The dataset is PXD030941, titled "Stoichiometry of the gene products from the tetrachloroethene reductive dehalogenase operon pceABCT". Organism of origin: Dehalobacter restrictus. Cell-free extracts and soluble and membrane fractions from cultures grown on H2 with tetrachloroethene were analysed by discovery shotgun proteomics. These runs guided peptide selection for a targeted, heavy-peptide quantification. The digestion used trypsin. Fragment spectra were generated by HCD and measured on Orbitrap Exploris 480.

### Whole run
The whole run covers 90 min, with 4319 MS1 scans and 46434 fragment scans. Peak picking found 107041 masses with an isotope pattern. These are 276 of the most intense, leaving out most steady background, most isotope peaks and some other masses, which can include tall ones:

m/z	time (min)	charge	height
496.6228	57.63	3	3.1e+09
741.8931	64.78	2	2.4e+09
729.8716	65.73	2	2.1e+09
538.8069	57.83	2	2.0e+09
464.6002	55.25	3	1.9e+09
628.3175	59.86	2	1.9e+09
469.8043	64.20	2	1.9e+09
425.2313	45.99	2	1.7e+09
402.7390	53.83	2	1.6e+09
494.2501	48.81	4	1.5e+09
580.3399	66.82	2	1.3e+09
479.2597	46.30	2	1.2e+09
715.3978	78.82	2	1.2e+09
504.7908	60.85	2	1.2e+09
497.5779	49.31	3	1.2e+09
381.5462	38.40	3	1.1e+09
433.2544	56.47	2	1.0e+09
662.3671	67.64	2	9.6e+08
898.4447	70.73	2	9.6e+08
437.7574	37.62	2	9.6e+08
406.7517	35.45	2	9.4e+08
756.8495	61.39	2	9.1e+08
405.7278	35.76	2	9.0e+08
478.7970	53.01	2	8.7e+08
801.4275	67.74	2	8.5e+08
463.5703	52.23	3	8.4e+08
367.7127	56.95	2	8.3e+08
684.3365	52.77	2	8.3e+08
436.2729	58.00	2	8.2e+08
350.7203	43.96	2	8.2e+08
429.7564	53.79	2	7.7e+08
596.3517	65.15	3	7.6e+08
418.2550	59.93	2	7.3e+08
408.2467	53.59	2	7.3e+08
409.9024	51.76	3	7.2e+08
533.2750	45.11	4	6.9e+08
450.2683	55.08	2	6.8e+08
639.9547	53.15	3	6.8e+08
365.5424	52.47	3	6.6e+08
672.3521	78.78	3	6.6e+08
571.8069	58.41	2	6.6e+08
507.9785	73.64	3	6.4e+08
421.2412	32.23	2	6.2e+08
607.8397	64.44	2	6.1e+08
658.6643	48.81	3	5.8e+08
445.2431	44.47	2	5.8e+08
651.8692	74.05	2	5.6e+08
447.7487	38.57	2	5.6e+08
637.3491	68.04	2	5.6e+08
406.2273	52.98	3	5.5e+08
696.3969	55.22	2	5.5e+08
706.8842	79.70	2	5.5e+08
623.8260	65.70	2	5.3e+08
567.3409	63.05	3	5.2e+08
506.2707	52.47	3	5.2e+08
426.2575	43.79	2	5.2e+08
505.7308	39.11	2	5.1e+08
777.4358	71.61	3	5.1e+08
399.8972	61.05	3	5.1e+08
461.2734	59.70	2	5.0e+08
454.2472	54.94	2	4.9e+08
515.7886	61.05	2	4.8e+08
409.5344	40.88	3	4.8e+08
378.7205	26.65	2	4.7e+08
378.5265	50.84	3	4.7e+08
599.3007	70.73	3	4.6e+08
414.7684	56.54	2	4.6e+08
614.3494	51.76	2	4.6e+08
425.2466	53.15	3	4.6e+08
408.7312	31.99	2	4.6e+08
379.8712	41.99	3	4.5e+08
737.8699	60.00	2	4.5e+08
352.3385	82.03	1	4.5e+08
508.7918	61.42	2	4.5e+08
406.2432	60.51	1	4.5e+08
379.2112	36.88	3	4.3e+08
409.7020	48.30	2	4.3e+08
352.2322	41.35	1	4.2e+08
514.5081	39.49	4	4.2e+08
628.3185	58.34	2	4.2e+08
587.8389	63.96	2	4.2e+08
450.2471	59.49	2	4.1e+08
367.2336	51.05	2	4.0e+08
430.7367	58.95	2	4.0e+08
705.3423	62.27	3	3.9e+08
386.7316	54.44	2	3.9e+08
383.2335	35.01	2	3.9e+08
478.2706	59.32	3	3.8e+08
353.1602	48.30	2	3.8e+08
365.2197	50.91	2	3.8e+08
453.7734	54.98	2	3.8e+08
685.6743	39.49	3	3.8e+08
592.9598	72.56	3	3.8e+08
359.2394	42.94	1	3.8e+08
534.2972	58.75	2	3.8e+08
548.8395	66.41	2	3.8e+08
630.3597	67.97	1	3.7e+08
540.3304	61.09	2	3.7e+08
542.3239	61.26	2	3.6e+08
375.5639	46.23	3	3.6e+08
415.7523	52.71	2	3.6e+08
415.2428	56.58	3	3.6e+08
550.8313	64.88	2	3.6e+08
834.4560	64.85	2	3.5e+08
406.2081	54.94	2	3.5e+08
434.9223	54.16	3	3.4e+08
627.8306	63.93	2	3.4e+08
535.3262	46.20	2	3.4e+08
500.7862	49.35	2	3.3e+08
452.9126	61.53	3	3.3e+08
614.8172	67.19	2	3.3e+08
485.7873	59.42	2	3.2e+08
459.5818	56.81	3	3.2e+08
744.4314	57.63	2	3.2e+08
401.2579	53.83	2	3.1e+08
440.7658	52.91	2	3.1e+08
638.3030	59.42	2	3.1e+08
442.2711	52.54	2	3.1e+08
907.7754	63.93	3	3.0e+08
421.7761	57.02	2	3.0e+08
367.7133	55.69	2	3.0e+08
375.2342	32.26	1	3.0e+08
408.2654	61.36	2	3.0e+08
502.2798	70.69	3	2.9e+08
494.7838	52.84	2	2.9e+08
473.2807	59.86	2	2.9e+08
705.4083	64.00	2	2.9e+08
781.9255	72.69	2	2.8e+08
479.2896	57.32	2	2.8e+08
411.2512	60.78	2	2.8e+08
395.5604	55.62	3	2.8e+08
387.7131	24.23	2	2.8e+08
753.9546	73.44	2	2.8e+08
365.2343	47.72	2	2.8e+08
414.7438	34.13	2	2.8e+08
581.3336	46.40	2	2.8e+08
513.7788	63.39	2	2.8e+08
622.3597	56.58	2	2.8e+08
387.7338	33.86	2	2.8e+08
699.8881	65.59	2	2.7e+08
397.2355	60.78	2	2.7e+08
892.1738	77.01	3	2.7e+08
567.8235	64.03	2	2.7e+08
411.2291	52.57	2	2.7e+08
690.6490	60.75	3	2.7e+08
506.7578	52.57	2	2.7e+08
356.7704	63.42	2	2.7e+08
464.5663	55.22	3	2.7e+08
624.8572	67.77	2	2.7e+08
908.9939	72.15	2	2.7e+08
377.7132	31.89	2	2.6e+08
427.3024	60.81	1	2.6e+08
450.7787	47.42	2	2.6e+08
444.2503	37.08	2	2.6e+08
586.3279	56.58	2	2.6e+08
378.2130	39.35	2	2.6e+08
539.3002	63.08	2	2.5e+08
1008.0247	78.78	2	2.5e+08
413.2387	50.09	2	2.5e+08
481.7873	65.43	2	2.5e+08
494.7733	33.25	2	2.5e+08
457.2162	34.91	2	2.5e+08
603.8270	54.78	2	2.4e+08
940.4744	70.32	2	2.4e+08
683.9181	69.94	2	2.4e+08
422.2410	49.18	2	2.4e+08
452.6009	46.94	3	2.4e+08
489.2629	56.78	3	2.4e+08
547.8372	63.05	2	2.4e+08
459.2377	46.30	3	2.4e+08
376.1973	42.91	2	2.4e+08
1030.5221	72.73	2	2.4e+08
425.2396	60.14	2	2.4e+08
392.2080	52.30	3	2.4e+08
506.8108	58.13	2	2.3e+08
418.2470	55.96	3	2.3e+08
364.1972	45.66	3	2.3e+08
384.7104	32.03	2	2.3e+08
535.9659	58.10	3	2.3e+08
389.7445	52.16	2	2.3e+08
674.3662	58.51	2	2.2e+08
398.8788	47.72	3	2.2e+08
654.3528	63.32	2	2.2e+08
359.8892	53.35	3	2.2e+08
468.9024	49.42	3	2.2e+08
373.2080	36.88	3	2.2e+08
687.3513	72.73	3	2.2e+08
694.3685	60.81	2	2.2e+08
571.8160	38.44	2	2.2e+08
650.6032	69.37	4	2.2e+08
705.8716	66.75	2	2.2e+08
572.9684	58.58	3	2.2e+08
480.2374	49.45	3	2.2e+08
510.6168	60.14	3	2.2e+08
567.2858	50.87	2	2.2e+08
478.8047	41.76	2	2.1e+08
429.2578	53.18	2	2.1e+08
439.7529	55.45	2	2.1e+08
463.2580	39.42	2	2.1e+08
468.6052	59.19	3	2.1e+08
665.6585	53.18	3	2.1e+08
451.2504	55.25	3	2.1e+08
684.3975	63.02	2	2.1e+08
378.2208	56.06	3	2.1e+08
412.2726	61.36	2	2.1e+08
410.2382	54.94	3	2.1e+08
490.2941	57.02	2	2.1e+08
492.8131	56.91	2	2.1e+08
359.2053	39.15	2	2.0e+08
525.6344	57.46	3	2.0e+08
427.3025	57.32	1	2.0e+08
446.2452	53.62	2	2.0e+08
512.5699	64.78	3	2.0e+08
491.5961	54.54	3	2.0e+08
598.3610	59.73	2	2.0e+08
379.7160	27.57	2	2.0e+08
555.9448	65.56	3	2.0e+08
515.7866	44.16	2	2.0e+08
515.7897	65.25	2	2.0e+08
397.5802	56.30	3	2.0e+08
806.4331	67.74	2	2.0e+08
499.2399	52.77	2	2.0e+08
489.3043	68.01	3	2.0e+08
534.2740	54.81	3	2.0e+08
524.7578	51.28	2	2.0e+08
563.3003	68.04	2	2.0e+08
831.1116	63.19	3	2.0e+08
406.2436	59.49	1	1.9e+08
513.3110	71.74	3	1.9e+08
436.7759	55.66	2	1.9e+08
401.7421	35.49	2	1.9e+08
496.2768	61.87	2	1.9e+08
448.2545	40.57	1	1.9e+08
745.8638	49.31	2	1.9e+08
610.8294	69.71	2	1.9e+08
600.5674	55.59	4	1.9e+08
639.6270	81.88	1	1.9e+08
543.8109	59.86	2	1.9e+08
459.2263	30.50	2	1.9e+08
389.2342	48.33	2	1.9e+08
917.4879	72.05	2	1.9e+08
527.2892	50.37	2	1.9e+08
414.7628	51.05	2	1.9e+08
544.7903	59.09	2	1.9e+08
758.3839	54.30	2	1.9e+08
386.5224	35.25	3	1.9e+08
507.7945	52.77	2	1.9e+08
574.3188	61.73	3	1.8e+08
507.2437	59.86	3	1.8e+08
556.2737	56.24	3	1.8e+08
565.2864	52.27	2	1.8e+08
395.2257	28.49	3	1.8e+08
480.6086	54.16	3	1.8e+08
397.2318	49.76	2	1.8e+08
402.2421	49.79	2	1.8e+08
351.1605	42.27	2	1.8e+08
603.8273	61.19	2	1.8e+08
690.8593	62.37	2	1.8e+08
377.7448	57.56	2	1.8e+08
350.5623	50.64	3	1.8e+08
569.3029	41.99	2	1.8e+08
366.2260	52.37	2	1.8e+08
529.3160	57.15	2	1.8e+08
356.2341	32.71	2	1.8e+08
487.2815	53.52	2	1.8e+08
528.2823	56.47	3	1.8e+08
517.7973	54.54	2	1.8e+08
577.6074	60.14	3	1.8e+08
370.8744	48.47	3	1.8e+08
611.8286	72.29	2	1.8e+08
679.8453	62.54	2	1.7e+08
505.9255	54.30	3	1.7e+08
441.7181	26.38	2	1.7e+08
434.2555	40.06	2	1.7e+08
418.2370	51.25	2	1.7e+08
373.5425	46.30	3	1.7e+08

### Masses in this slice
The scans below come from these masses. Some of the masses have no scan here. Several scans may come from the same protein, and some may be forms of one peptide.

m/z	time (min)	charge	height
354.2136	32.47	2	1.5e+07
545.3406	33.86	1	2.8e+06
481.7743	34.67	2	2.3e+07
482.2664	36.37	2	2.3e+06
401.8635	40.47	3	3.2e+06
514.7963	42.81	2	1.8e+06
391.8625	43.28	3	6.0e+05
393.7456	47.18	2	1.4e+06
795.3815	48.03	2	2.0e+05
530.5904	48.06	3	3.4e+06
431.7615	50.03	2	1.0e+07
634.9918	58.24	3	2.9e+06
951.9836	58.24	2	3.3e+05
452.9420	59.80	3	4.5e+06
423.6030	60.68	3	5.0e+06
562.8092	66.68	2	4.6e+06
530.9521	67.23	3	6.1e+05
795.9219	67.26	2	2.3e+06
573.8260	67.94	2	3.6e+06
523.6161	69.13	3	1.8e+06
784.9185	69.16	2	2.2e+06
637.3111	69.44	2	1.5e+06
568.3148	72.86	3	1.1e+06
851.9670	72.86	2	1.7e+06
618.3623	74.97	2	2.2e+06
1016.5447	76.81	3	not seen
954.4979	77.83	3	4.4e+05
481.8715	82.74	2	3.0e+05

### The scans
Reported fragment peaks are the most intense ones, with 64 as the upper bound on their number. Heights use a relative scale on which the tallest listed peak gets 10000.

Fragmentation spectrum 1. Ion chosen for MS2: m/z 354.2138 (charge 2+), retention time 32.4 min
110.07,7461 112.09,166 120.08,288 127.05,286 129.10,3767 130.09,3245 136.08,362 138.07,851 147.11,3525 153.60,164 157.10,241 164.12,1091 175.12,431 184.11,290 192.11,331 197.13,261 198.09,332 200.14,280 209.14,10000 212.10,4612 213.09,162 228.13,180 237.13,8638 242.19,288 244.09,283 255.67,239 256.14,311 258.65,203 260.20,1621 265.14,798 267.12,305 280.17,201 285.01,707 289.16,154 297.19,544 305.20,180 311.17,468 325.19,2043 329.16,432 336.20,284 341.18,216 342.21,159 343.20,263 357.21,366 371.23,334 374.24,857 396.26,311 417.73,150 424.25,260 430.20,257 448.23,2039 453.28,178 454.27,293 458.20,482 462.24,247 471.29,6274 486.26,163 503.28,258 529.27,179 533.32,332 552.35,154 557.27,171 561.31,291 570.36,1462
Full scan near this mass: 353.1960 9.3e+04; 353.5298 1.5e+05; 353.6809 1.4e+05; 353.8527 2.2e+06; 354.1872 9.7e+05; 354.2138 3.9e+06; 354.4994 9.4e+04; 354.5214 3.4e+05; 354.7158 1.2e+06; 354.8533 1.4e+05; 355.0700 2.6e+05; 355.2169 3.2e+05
Suggested sequence: no peptide assigned

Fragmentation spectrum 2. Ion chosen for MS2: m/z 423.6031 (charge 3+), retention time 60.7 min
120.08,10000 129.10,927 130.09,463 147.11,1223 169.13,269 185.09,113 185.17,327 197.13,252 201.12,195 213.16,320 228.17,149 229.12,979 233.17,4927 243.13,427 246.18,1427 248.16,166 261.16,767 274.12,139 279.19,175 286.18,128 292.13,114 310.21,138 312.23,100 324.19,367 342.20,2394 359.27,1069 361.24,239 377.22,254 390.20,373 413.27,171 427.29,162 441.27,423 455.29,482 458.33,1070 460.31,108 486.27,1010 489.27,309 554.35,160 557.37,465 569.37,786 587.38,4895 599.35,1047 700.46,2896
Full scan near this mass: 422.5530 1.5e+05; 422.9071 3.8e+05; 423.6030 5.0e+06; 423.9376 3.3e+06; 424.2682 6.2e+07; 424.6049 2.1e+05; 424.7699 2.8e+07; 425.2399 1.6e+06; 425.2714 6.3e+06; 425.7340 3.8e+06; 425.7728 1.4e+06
Suggested sequence: IRTDLLPVLTK [fairly high]
From: Nucleotidyl transferase AbiEii/AbiGii toxin family protein (GQ588_02195, A0A857DGY0)
Identified fragments:
y1 147.11
b5 599.35
b4 486.27
y1-H2O 129.10
y5 557.37
y1-NH3 130.09
y8-NH3++ 441.27
y3 361.24
y5++ 279.19
y2 248.16
y4 460.31
Apparently also in the isolation window: FLEVLVK, 2+, precursor 424.27. Ions: y2 246.18, b2 261.16, y3 359.27, b3 390.20, y4 458.33, b4 489.27, y5 587.38, y6 700.46

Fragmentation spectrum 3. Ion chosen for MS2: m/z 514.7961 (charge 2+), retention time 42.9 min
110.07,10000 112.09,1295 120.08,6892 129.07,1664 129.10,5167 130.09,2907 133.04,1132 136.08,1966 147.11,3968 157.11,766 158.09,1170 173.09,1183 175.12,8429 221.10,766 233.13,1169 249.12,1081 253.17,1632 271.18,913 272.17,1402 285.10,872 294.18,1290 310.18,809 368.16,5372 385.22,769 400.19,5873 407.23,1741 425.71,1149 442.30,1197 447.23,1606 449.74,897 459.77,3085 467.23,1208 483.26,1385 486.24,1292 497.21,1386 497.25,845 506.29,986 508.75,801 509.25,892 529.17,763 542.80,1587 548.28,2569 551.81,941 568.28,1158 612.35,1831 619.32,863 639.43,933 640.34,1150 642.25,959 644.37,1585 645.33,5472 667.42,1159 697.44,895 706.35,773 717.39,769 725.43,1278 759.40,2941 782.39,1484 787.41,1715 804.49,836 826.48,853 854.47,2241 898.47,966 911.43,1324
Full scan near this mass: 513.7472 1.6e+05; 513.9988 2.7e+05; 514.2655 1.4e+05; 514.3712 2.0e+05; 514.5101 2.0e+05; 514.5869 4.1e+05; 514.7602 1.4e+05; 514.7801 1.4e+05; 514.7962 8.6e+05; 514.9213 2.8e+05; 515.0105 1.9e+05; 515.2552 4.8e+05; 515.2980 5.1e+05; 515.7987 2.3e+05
Suggested sequence: LRDNLIER [high]
From: Uncharacterized protein (GQ588_01945, A0A857DF49)
Identified fragments:
y1 175.12
y6 759.40
b7 854.47
b5 612.35
b2-NH3 253.17
y5 644.37
imm R-NH3 112.09
b6 725.43
y1-NH3 158.09
precursor-NH3++ 506.29
y7-NH3 898.47
y7-NH3++ 449.74
a6 697.44
a7 826.48
b3 385.22
y1-H2O 157.11
Apparently also in the isolation window: RVLGQLHGGPSSC(cam)SATGTNR, 4+, precursor 514.51. Ions: y4 447.23, y5 548.28, y6 619.32, b6 667.42, y7 706.35, b7 804.49

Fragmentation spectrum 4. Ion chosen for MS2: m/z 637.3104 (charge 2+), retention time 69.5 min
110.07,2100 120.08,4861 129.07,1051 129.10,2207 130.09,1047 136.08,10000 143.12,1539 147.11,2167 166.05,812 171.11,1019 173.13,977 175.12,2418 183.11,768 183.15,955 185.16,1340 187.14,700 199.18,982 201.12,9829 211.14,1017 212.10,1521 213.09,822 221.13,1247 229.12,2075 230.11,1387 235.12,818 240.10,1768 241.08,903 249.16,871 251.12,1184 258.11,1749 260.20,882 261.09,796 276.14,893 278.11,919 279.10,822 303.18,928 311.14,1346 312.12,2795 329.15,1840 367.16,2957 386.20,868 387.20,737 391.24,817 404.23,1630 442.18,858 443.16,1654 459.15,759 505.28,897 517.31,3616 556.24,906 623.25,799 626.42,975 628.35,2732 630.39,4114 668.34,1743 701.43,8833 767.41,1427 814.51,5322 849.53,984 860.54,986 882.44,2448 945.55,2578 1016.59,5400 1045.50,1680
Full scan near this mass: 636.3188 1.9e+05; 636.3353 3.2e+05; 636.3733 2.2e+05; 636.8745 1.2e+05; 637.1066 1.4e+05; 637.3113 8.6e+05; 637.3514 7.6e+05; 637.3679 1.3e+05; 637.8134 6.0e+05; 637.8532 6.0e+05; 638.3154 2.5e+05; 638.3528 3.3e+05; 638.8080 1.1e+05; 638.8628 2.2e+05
Suggested sequence: DLYDVYNMIK [high]
From: Nucleotidyl transferase AbiEii/AbiGii toxin family protein (GQ588_02195, A0A857DGY0)
Identified fragments:
imm Y 136.08
a2 201.12
y7 882.44
y1-H2O 129.10
y1 147.11
b2 229.12
y5 668.34
y8 1045.50
y6 767.41
y1-NH3 130.09
y4 505.28
y2 260.20
y3 391.24
Apparently also in the isolation window: QEAMLAILTGAR, 2+, precursor 637.35. Ions: y1 175.12, b2 258.11, y3 303.18, b3 329.15, y4 404.23, y5 517.31, y6 630.39, y7 701.43, y8 814.51, y9 945.55, y10 1016.59

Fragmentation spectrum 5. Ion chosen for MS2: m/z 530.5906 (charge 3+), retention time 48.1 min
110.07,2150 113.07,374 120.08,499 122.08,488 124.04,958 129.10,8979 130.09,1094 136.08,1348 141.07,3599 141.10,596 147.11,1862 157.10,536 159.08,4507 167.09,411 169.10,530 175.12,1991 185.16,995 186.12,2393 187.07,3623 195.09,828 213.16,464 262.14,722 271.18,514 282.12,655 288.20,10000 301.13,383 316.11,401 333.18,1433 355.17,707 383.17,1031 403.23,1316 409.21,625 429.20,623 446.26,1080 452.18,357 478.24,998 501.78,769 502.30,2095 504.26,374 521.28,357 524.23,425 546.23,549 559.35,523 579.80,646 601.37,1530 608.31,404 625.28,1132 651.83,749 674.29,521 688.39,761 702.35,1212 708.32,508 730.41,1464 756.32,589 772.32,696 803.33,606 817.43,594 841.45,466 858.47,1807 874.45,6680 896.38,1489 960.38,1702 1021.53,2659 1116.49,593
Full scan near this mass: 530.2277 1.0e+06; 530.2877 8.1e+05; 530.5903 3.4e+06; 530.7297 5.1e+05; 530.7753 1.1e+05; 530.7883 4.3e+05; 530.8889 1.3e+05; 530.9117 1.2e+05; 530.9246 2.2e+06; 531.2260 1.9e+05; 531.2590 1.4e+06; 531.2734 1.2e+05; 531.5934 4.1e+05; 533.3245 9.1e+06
Suggested sequence: GETSGHYQEVVDIR [high]
From: Histidine biosynthesis bifunctional protein HisIE (hisI, A0A857DIG1)
Identified fragments:
y2 288.20
a2 159.08
b2 187.07
y8 1021.53
imm H 110.07
y4 502.30
y1 175.12
y7 858.47
y5 601.37
y6 730.41
imm Y 136.08
y3 403.23
y12++ 702.35
TSGH internal 383.17
GH internal 195.09
y11++ 651.83
SGH internal 282.12
y9++ 579.80
y2-NH3 271.18
y7-NH3 841.45
GH-CO internal 167.09
y10++ 608.31
HY internal 301.13
Apparently also in the isolation window: VGM(ox)MTDFDK, 2+, precursor 530.23. Ions: y1 147.11, b2 157.10, y2 262.14, y3 409.21, y4 524.23, y5 625.28, y6 756.32, y8 960.38

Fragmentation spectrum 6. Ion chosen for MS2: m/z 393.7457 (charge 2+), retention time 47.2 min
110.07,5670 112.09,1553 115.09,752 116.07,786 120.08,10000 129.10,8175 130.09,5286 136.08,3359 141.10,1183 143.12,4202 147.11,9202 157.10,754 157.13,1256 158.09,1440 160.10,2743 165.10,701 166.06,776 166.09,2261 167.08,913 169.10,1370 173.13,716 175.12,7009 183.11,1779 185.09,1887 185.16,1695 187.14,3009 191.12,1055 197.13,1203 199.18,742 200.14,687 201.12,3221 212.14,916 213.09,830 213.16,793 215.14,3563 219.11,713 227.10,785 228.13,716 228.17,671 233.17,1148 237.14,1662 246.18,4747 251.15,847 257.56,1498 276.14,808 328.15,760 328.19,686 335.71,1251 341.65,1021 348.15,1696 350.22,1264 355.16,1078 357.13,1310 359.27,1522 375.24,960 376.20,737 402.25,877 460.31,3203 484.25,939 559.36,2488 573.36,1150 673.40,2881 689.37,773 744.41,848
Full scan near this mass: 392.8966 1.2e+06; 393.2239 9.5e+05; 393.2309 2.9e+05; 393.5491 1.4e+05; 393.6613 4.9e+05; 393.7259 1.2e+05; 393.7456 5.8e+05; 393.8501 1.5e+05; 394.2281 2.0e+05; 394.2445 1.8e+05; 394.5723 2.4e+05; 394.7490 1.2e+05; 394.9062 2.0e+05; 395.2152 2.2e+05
Suggested sequence: INALISR [very low]
From: Nucleotidyl transferase AbiEii/AbiGii toxin family protein (GQ588_02195, A0A857DGY0), if the peptide is right
Identified fragments:
y1 175.12
y6 673.40
y5 559.36
imm R-NH3 112.09
y1-NH3 158.09
y3 375.24
b2 228.13
a2 200.14

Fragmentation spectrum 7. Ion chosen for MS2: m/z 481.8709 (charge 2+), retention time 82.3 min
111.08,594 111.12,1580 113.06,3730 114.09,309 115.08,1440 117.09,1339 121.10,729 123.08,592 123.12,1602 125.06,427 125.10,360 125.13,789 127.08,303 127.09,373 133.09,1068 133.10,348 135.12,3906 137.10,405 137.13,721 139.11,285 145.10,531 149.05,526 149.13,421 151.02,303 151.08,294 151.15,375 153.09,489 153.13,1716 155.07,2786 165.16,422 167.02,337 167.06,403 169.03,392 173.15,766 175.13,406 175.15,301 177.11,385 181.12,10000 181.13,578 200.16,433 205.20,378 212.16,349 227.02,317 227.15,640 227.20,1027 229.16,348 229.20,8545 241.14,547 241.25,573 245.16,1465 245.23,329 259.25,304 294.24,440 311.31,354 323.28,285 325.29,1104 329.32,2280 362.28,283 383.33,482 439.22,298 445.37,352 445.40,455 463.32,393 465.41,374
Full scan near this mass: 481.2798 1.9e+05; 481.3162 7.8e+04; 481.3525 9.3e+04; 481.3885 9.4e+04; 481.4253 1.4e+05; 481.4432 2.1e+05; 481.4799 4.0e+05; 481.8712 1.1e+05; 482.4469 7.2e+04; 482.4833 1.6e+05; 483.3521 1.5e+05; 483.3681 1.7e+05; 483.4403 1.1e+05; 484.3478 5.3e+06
Suggested sequence: unidentified

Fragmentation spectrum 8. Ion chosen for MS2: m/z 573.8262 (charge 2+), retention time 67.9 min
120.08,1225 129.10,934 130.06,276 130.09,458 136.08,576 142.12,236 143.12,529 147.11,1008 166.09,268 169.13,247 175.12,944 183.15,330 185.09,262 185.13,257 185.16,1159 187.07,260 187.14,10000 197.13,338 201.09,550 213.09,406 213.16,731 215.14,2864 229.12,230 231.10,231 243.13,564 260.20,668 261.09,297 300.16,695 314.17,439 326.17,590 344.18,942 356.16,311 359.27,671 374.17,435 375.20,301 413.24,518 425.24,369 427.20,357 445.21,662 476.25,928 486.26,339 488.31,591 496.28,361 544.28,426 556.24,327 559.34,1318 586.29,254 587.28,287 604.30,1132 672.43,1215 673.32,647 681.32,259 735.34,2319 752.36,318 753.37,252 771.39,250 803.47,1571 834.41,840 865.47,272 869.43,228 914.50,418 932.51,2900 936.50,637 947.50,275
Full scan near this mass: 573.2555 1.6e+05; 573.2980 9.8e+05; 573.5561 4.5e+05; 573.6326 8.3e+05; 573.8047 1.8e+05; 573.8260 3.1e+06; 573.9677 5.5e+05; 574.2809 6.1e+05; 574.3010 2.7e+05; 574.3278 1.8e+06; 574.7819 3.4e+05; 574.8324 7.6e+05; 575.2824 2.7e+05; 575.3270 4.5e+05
Suggested sequence: TLEMLAEVIK [high]
From: Histidine biosynthesis bifunctional protein HisIE (hisI, A0A857DIG1)
Identified fragments:
a2 187.14
y8 932.51
b2 215.14
y7 803.47
y5 559.34
y6 672.43
VI-CO internal 185.16
y1 147.11
b3 344.18
y1-H2O 129.10
VI internal 213.16
AEV internal 300.16
y3 359.27
y2 260.20
EMLA internal 445.21
y4 488.31
b3-H2O 326.17
LE internal 243.13
AE internal 201.09
LAEV internal 413.24
y1-NH3 130.09
LAE internal 314.17
LEM internal 374.17
y8-H2O 914.50
b2-H2O 197.13
LEM-H2O internal 356.16
EM internal 261.09
LA internal 185.13
EV internal 229.12

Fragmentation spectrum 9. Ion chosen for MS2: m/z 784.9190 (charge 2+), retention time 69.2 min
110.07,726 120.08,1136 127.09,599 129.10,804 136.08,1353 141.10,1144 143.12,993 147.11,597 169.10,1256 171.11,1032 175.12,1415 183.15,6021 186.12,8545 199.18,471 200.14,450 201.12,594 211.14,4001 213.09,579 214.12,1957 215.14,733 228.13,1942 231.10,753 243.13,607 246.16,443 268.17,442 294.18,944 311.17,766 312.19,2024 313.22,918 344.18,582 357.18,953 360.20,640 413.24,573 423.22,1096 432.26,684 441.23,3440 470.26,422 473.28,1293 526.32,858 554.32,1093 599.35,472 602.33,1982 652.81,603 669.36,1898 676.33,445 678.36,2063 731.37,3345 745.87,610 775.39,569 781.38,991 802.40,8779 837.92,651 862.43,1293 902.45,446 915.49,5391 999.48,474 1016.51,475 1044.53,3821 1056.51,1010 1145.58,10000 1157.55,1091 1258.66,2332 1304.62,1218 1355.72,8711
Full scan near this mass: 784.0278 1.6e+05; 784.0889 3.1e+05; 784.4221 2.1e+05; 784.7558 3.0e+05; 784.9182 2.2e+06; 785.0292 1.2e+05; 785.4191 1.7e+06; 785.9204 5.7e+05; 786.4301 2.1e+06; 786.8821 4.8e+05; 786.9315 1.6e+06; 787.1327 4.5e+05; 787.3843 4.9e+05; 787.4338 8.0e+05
Suggested sequence: NVPLTEIAEELNAR [high]
From: Histidine biosynthesis bifunctional protein HisIE (hisI, A0A857DIG1)
Identified fragments:
y10 1145.58
y7 802.40
y12 1355.72
a2 186.12
PL-CO internal 183.15
y8 915.49
PL internal 211.14
y9 1044.53
PLTE internal 441.23
y6 731.37
y11 1258.66
y12++ 678.36
PLT internal 312.19
y5 602.33
b2 214.12
LN internal 228.13
y12-H2O++ 669.36
y1 175.12
y4 473.28
PLTEI internal 554.32
ELN internal 357.18
PLT-H2O internal 294.18
b3 311.17
TE internal 231.10
LT internal 215.14
y3 360.20
EI internal 243.13
LTE internal 344.18
TE-H2O internal 213.09
LN-CO internal 200.14
y2 246.16

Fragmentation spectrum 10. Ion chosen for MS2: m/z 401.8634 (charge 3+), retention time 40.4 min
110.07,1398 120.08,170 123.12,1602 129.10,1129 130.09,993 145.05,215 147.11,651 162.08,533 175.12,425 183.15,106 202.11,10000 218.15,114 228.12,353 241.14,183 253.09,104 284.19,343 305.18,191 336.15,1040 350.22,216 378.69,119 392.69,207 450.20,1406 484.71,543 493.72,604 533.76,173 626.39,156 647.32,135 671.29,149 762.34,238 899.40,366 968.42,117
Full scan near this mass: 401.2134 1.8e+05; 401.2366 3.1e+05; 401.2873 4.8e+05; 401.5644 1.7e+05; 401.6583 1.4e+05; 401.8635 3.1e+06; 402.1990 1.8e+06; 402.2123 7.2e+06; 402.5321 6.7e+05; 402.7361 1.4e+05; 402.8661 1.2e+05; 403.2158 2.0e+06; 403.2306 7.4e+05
Suggested sequence: HDRFDLDSAK [high]
From: Nucleotidyl transferase AbiEii/AbiGii toxin family protein (GQ588_02195, A0A857DGY0)
Identified fragments:
b7++ 450.20
imm H 110.07
y1-H2O 129.10
b5++ 336.15
y1-NH3 130.09
y1 147.11
b8++ 493.72
b8-H2O++ 484.71
b7 899.40
b6++ 392.69
y3 305.18
y9++ 533.76
imm F 120.08
b5 671.29
b8-H2O 968.42
y2 218.15
b2 253.09

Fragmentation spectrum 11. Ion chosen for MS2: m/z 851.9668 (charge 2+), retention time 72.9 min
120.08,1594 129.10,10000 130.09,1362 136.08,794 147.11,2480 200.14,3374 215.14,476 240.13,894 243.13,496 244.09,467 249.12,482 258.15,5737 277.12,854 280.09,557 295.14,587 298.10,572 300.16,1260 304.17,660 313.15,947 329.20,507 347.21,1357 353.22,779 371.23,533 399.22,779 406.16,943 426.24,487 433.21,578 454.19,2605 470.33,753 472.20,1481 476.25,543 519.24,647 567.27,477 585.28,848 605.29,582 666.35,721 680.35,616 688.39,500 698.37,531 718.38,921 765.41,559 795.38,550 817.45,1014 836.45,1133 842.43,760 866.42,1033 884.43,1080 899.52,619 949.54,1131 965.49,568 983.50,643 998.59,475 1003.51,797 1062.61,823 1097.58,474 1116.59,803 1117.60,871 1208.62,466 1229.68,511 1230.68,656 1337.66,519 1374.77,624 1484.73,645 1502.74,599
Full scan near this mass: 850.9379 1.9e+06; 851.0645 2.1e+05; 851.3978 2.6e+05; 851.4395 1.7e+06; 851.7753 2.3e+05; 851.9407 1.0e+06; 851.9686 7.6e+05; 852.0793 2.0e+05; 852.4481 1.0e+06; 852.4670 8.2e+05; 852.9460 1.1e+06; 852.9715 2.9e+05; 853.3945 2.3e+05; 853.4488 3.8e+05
Suggested sequence: LADVLEYINSDPILK [fairly high]
From: Nucleotidyl transferase AbiEii/AbiGii toxin family protein (GQ588_02195, A0A857DGY0)
Identified fragments:
y1-H2O 129.10
y1 147.11
y1-NH3 130.09
b3 300.16
imm Y 136.08
b4 399.22
y4 470.33
y8 899.52
a4 371.23

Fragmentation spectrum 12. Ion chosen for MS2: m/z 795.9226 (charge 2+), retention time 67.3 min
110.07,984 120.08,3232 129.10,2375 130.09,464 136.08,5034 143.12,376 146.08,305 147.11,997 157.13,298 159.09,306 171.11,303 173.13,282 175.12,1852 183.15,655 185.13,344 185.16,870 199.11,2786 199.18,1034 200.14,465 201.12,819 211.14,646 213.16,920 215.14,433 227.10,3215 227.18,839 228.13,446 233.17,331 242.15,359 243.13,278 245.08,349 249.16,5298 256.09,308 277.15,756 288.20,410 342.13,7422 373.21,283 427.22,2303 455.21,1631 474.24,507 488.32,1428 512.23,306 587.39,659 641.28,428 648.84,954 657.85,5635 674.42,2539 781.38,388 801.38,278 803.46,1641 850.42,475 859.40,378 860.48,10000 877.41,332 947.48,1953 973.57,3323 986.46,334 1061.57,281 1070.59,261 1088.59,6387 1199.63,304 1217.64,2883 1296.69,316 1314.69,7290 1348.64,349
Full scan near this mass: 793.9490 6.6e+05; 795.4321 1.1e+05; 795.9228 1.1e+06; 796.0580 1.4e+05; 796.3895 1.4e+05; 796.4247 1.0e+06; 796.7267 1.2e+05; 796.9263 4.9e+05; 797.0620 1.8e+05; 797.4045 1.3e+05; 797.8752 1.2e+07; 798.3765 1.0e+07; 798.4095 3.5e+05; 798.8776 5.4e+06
Suggested sequence: YIPEDIGESVSLLR [high]
From: Uncharacterized protein (GQ588_01945, A0A857DF49)
Identified fragments:
y8 860.48
PED internal 342.13
y12 1314.69
y10 1088.59
y12++ 657.85
a2 249.16
imm Y 136.08
y9 973.57
PE internal 227.10
y11 1217.64
PE-CO internal 199.11
y6 674.42
y1 175.12
y7 803.46
IPED internal 455.21
y4 488.32
LL-CO internal 199.18
y12-H2O++ 648.84
LL internal 227.18
SL internal 201.12
b2 277.15
y5 587.39
IP-CO internal 183.15
IP internal 211.14
PEDIGE internal 641.28
y2 288.20
IG-CO internal 143.12
ED internal 245.08
y12-H2O 1296.69
PEDIG internal 512.23
y11-H2O 1199.63
IG internal 171.11
SL-CO internal 173.13
y10-H2O 1070.59

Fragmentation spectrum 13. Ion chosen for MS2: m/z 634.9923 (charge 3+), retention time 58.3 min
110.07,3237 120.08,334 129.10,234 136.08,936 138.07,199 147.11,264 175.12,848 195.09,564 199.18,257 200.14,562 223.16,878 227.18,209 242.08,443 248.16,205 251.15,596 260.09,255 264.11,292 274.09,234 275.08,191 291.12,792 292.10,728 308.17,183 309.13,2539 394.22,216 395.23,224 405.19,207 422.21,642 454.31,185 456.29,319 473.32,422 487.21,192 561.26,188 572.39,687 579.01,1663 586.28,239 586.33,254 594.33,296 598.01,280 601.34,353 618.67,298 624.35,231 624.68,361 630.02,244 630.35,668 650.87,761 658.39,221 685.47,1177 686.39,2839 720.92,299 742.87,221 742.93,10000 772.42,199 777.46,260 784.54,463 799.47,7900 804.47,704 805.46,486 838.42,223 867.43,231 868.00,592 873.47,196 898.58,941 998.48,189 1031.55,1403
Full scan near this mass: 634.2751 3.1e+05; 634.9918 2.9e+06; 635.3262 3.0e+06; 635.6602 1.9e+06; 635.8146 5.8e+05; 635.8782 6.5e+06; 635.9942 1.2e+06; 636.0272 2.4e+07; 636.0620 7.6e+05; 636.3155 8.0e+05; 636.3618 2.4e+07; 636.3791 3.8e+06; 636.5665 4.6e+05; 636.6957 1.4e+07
Suggested sequence: NIERPEGAYTTYLFTK [fairly high]
From: Histidine biosynthesis bifunctional protein HisIE (hisI, A0A857DIG1)
Identified fragments:
imm Y 136.08
a2 200.14
imm F 120.08
y1 147.11
y1-H2O 129.10
b8 867.43
y3 395.23
y14++ 838.42
y2 248.16
y6 772.42
y7 873.47

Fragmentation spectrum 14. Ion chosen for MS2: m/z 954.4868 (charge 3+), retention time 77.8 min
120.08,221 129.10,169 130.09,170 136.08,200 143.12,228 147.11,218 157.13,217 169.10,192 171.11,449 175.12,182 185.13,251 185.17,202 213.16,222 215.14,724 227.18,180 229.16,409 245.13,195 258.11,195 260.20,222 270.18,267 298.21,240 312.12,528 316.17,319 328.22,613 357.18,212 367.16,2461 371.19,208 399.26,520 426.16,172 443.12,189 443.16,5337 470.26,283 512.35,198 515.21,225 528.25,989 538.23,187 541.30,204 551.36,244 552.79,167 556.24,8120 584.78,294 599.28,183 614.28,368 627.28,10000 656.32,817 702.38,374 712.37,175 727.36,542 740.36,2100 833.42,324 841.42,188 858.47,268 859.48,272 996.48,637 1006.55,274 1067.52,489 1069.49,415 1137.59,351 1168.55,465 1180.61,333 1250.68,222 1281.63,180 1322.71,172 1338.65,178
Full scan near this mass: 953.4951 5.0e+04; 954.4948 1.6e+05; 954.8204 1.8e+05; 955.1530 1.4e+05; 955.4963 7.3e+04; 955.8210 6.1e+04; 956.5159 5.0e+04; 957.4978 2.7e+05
Suggested sequence: GLVPAIAQDAESGEVLMLAYMNQEALK [fairly high]
From: Histidine biosynthesis bifunctional protein HisIE (hisI, A0A857DIG1)
Identified fragments:
y11++ 656.32
y8 996.48
y9 1067.52
b2 171.11
y6 702.38
y10 1180.61
y7 833.42
b3 270.18
b6 551.36
a2 143.12
y2 260.20
y1 147.11
imm Y 136.08
b14 1338.65
y1-NH3 130.09
y1-H2O 129.10

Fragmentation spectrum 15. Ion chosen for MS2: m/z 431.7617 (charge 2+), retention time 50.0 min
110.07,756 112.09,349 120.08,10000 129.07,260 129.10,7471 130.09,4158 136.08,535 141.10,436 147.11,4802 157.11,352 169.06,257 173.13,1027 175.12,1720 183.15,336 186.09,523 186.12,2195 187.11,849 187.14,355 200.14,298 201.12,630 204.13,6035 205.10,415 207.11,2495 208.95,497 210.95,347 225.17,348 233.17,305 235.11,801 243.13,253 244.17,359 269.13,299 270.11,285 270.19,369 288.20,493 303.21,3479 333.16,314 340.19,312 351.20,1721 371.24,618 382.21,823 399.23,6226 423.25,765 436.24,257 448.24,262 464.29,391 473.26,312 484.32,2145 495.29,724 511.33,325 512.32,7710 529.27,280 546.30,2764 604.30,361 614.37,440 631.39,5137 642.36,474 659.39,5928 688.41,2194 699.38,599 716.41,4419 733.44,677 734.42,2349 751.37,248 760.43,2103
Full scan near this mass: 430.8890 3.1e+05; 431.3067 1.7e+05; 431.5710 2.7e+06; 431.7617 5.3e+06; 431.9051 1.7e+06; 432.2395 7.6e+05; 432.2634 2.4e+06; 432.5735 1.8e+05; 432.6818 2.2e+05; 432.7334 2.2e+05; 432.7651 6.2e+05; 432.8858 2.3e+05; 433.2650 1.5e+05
Suggested sequence: RIEIFGK [high]
Identified fragments:
imm F 120.08
b4 512.32
y1-H2O 129.10
b3 399.23
y2 204.13
b5 659.39
a5 631.39
y1 147.11
b6 716.41
y1-NH3 130.09
y2-H2O 186.12
a6 688.41
a4 484.32
y3 351.20
y2-NH3 187.11
b3-NH3 382.21
precursor-NH3++ 423.25
b4-NH3 495.29
a3 371.24
b6-NH3 699.38
b5-NH3 642.36
FG internal 205.10
y4 464.29
b2 270.19
imm R-NH3 112.09
IE internal 243.13

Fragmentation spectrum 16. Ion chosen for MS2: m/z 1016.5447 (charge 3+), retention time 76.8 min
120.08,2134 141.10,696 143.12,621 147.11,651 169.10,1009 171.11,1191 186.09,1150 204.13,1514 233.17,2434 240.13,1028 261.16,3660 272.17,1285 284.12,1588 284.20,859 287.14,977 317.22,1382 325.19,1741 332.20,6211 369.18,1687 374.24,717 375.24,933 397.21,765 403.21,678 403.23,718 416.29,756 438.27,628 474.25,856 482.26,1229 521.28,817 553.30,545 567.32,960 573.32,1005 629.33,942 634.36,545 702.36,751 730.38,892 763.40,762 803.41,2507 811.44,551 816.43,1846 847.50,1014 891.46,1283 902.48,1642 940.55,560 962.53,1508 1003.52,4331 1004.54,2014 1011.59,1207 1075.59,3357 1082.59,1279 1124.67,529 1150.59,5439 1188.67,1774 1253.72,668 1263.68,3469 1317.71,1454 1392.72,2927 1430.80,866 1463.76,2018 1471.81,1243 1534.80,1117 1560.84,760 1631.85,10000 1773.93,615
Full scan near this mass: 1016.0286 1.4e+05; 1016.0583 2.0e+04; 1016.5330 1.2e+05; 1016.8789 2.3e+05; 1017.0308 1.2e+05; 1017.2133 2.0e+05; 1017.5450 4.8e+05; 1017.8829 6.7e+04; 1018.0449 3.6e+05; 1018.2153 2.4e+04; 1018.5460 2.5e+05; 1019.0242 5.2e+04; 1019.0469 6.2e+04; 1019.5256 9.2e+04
Suggested sequence: AVIPVQLEYFSNQSPADIIDGQFVVIGK [fairly high]
From: Uncharacterized protein (GQ588_01945, A0A857DF49)
Identified fragments:
imm F 120.08
y2 204.13
y9 962.53
y3 317.22
y14 1471.81
b2 171.11
y8 847.50
b3 284.20
y4 416.29
y1 147.11
a2 143.12

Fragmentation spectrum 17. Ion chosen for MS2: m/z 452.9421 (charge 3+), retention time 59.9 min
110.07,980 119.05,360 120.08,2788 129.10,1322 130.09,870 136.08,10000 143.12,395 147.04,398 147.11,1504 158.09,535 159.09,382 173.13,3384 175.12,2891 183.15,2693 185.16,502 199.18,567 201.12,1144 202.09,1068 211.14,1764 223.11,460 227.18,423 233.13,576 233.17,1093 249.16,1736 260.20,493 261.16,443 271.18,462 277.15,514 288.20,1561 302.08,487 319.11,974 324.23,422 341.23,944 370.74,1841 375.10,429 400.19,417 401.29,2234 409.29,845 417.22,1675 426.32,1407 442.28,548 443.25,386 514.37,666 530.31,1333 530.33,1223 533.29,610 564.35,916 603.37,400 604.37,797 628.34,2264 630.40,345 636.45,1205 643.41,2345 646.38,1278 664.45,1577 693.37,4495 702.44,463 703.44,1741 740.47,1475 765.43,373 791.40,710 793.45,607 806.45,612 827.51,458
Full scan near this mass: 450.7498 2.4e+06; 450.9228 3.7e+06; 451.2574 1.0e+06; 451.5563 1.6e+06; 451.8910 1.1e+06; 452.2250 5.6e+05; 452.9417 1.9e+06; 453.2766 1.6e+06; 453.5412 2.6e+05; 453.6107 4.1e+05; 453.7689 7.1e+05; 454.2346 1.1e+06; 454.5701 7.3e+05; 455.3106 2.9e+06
Suggested sequence: RLAIPIYLNQR [high]
From: Uncharacterized protein (GQ588_01945, A0A857DF49)
Identified fragments:
imm Y 136.08
y5 693.37
y1 175.12
y3 417.22
b6 664.45
y4 530.31
a6 636.45
b3 341.23
y6 806.45
y1-NH3 158.09
b7 827.51
IPI internal 324.23
y3-NH3 400.19

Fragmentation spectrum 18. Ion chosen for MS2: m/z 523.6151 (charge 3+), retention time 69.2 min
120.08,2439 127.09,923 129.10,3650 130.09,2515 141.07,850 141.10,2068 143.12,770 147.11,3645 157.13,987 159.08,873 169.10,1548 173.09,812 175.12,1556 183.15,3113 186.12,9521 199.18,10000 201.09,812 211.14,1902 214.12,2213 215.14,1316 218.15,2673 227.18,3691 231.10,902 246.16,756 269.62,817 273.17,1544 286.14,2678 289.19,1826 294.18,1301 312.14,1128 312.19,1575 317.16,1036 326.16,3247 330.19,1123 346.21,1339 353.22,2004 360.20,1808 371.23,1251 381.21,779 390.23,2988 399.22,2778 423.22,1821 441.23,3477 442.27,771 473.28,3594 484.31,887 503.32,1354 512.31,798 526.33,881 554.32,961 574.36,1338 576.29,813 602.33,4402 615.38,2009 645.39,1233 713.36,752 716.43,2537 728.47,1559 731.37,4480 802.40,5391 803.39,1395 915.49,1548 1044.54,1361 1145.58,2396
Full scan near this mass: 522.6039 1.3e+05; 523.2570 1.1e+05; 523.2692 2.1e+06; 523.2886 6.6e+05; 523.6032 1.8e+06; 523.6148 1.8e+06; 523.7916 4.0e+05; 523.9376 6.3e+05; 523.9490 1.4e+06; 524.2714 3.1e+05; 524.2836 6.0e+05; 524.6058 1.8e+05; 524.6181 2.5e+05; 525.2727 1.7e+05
The same neutral mass as scan 9, at another charge and at about the same time. The peaks in common include that scan's y3, y4, y5, y6, y7, y8, y9 and y10.
Suggested sequence: NVPLTEIAEELNAR [high]
From: Histidine biosynthesis bifunctional protein HisIE (hisI, A0A857DIG1)
Identified fragments:
a2 186.12
y7 802.40
y6 731.37
y5 602.33
y4 473.28
PLTE internal 441.23
y10 1145.58
b2 214.12
y3 360.20
PLT internal 312.19
y1 175.12
y8 915.49
y9 1044.54
PLT-H2O internal 294.18
PLTEI internal 554.32
y2 246.16
y6-H2O 713.36

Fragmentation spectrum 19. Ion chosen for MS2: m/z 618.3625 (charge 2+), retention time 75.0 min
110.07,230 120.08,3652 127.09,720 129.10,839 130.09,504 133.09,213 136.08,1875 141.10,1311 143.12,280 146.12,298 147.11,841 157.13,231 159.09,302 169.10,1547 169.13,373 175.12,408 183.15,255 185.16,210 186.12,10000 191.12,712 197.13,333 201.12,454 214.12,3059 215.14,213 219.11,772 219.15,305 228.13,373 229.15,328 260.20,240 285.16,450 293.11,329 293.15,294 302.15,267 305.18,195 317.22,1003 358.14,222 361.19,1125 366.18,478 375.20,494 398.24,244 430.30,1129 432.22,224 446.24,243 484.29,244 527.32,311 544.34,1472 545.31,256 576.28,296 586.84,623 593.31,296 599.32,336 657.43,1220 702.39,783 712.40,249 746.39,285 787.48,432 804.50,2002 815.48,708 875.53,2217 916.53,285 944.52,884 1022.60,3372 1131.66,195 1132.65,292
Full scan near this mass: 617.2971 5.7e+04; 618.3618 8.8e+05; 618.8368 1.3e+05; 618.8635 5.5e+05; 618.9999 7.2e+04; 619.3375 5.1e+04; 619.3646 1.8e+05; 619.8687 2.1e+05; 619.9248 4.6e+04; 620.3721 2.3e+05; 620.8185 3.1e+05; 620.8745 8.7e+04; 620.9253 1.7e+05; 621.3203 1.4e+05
Suggested sequence: NVFAFLNLGLK [high]
From: Uncharacterized protein (GQ588_01945, A0A857DF49)
Identified fragments:
a2 186.12
imm F 120.08
y9 1022.60
b2 214.12
y8 875.53
y7 804.50
y5 544.34
y6 657.43
y4 430.30
b3 361.19
y3 317.22
y1 147.11
y1-H2O 129.10
FA internal 219.11
FA-CO internal 191.12
y1-NH3 130.09
FLN internal 375.20
FAF internal 366.18
NLG internal 285.16
LN internal 228.13
y5-NH3 527.32
LNLG internal 398.24
AFLN internal 446.24
y2 260.20
b4 432.22

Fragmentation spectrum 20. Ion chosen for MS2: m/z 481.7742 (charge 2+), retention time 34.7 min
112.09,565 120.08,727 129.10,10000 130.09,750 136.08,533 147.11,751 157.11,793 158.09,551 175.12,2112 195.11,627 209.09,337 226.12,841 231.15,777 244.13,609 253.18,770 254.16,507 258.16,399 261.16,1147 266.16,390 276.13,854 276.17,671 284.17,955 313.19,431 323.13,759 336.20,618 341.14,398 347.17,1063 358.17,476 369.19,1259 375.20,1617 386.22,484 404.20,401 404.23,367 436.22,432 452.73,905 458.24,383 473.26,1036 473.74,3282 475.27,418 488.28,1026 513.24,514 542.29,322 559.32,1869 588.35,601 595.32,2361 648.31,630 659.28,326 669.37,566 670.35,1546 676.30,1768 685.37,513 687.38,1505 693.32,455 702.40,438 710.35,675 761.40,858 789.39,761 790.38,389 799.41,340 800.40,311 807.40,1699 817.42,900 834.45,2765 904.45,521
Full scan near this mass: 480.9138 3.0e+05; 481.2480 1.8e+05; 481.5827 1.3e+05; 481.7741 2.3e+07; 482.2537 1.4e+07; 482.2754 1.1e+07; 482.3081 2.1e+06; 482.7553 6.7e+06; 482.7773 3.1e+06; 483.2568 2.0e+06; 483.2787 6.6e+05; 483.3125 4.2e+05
Suggested sequence: KFQALNNK [high]
From: Small ribosomal subunit protein bS20 (rpsT, A0A857DHF0)
Identified fragments:
y1-H2O 129.10
y7 834.45
y5 559.32
y3 375.20
y6-NH3 670.35
y6 687.38
y2 261.16
FQA internal 347.17
precursor-NH3++ 473.26
y4 488.28
y7-NH3 817.42
y1 147.11
y1-NH3 130.09
imm F 120.08
b2 276.17
y2-NH3 244.13
b5 588.35
b6-NH3 685.37
b3-H2O 386.22
y3-NH3 358.17
b6 702.40
QAL internal 313.19
b4 475.27
b2-H2O 258.16
b4-NH3 458.24
b3 404.23
b7-NH3 799.41
y5-NH3 542.29
Apparently also in the isolation window: RPDGSYIR, 2+, precursor 482.25. Ions: y1 175.12, b2 254.16, b3 369.19, b5 513.24, y5 595.32, b6 676.30, y6 710.35, b7 789.39, y7 807.40

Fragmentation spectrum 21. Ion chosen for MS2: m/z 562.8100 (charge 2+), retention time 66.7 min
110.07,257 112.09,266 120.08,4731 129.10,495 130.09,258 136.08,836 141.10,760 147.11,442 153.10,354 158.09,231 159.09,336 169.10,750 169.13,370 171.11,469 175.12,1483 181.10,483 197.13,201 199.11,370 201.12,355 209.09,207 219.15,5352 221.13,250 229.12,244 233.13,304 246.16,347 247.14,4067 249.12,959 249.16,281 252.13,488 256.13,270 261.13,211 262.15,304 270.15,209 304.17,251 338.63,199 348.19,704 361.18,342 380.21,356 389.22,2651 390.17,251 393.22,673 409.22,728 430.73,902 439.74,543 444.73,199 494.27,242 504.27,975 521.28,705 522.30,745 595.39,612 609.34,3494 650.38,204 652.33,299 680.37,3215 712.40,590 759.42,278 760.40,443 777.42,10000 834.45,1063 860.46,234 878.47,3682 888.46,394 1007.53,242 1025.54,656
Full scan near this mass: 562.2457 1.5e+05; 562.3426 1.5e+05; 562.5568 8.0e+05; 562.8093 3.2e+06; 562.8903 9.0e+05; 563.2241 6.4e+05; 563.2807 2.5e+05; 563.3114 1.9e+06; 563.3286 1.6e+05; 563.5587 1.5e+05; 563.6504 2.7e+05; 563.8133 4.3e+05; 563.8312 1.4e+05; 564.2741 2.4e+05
Suggested sequence: VFTPASLFSR [high]
From: Uncharacterized protein (GQ588_01945, A0A857DF49)
Identified fragments:
y7 777.42
a2 219.15
imm F 120.08
b2 247.14
y8 878.47
y5 609.34
y6 680.37
y7++ 389.22
y1 175.12
y9-H2O++ 504.27
FT internal 249.12
y8-H2O++ 430.73
PA-CO internal 141.10
PA internal 169.10
y4 522.30
y3 409.22
b3 348.19
y9 1025.54
y8++ 439.74
TPA-H2O internal 252.13
TP-H2O internal 181.10
TP-CO internal 171.11
y7-NH3 760.40
TP internal 199.11
y7-H2O++ 380.21
SL internal 201.12
y2 262.15
y7-H2O 759.42
PAS internal 256.13
imm R-NH3 112.09
FT-CO internal 221.13
y9-H2O 1007.53
y8-H2O 860.46
y1-NH3 158.09
TPA internal 270.15

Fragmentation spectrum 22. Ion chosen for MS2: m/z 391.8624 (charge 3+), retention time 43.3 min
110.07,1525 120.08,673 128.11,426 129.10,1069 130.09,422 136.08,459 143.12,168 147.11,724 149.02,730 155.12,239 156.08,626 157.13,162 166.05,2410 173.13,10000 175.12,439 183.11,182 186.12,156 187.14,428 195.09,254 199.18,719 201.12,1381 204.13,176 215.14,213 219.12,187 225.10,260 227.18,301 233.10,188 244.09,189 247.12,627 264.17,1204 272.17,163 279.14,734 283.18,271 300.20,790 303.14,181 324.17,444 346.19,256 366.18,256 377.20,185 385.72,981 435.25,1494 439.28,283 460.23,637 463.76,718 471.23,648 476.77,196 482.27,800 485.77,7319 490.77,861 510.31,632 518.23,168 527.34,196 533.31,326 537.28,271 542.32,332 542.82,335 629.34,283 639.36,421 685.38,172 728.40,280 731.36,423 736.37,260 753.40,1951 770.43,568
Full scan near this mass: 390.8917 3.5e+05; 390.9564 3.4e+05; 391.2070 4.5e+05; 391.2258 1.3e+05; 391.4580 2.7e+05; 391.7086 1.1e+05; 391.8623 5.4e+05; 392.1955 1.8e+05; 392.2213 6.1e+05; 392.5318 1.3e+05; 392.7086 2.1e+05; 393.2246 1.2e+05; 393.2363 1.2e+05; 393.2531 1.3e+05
Suggested sequence: SHVFPAQEMK [very low]
From: Nucleotidyl transferase AbiEii/AbiGii toxin family protein (GQ588_02195, A0A857DGY0), if the peptide is right
Identified fragments:
imm H 110.07
y1-H2O 129.10
y1 147.11
imm F 120.08
b4 471.23
b3 324.17
y1-NH3 130.09
b2 225.10
y4-NH3 518.23

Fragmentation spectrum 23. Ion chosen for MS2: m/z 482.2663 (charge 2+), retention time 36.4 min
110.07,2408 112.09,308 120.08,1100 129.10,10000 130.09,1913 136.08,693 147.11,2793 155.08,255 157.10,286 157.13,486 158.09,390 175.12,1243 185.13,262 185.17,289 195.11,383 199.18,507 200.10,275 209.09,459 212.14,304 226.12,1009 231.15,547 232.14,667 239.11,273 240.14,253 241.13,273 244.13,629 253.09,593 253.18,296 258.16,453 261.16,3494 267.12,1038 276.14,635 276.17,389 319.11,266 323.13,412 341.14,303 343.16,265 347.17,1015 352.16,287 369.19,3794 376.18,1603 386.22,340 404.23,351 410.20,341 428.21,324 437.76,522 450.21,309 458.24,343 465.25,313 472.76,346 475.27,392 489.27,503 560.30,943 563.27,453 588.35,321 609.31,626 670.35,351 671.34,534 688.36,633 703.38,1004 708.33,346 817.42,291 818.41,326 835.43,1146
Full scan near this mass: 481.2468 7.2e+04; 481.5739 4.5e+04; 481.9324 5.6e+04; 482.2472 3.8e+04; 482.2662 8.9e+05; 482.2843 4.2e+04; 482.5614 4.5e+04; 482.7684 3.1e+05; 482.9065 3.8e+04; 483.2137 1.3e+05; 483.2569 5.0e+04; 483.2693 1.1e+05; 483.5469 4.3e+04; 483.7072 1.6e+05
Relative to scan 20, this peptide measures about 0.98 Da heavier. The peaks in common include that scan's b2, b3, b4, b5, y1 and y2. Moved by the same mass: scan 20's b6 to 703.38, y3 to 376.18, y4 to 489.27, y5 to 560.30, y6 to 688.36.
Suggested sequence: KFQALN(deam)NK [fairly high]
From: Small ribosomal subunit protein bS20 (rpsT, A0A857DHF0)
Identified fragments:
y1-H2O 129.10
y2 261.16
y1 147.11
y1-NH3 130.09
y3 376.18
y7 835.43
imm F 120.08
FQA internal 347.17
b6 703.38
y5 560.30
y6 688.36
y2-NH3 244.13
y6-NH3 671.34
y4 489.27
b2-H2O 258.16
b4 475.27
b2 276.17
b3 404.23
b4-NH3 458.24
b3-H2O 386.22
y7-NH3 818.41
QALN(deam) internal 428.21
b5 588.35
b7 817.42
LN(deam)N internal 343.16

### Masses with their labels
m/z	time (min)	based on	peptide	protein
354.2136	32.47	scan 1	not assigned	-
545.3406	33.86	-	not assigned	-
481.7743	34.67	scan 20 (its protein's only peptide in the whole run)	KFQALNNK	rpsT (rests on one peptide)
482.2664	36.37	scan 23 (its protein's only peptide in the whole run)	KFQALN(deam)NK	rpsT (rests on one peptide)
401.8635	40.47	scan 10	HDRFDLDSAK	Nucleotidyl transferase AbiEii/AbiGii toxin family protein (A0A857DGY0)
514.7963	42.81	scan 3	LRDNLIER	Uncharacterized protein (A0A857DF49)
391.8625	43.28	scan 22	SHVFPAQEMK (only a guess)	Nucleotidyl transferase AbiEii/AbiGii toxin family protein (A0A857DGY0), if the peptide is right
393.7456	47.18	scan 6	INALISR (only a guess)	Nucleotidyl transferase AbiEii/AbiGii toxin family protein (A0A857DGY0), if the peptide is right
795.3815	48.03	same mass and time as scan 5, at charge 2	GETSGHYQEVVDIR	hisI
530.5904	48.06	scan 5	GETSGHYQEVVDIR	hisI
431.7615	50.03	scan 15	RIEIFGK	-
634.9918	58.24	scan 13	NIERPEGAYTTYLFTK	hisI
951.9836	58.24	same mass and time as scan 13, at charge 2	NIERPEGAYTTYLFTK	hisI
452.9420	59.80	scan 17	RLAIPIYLNQR	Uncharacterized protein (A0A857DF49)
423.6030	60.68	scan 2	IRTDLLPVLTK	Nucleotidyl transferase AbiEii/AbiGii toxin family protein (A0A857DGY0)
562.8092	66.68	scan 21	VFTPASLFSR	Uncharacterized protein (A0A857DF49)
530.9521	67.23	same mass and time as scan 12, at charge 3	YIPEDIGESVSLLR	Uncharacterized protein (A0A857DF49)
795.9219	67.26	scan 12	YIPEDIGESVSLLR	Uncharacterized protein (A0A857DF49)
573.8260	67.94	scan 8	TLEMLAEVIK	hisI
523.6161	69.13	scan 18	NVPLTEIAEELNAR	hisI
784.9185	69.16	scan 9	NVPLTEIAEELNAR	hisI
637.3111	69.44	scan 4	DLYDVYNMIK	Nucleotidyl transferase AbiEii/AbiGii toxin family protein (A0A857DGY0)
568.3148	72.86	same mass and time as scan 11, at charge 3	LADVLEYINSDPILK	Nucleotidyl transferase AbiEii/AbiGii toxin family protein (A0A857DGY0)
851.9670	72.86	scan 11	LADVLEYINSDPILK	Nucleotidyl transferase AbiEii/AbiGii toxin family protein (A0A857DGY0)
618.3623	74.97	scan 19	NVFAFLNLGLK	Uncharacterized protein (A0A857DF49)
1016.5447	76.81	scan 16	AVIPVQLEYFSNQSPADIIDGQFVVIGK	Uncharacterized protein (A0A857DF49)
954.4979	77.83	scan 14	GLVPAIAQDAESGEVLMLAYMNQEALK	hisI
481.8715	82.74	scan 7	not assigned	-

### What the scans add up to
- Scans 2, 4, 10 and 11: 4 peptides of Nucleotidyl transferase AbiEii/AbiGii toxin family protein (GQ588_02195, A0A857DGY0). These scans cover residues 29-43, 185-194 and 238-258 of its 316 residues. Scans 6 and 22 may belong here too.
- Scans 3, 12, 16, 17, 19 and 21: 6 peptides of Uncharacterized protein (GQ588_01945, A0A857DF49). These scans cover residues 5-15, 56-66, 86-103, 198-225 and 229-242 of its 292 residues.
- Scans 5, 8, 9, 13, 14 and 18: 5 peptides of Histidine biosynthesis bifunctional protein HisIE (hisI, A0A857DIG1). These scans cover residues 25-51, 73-86, 137-146, 149-164 and 211-224 of its 226 residues.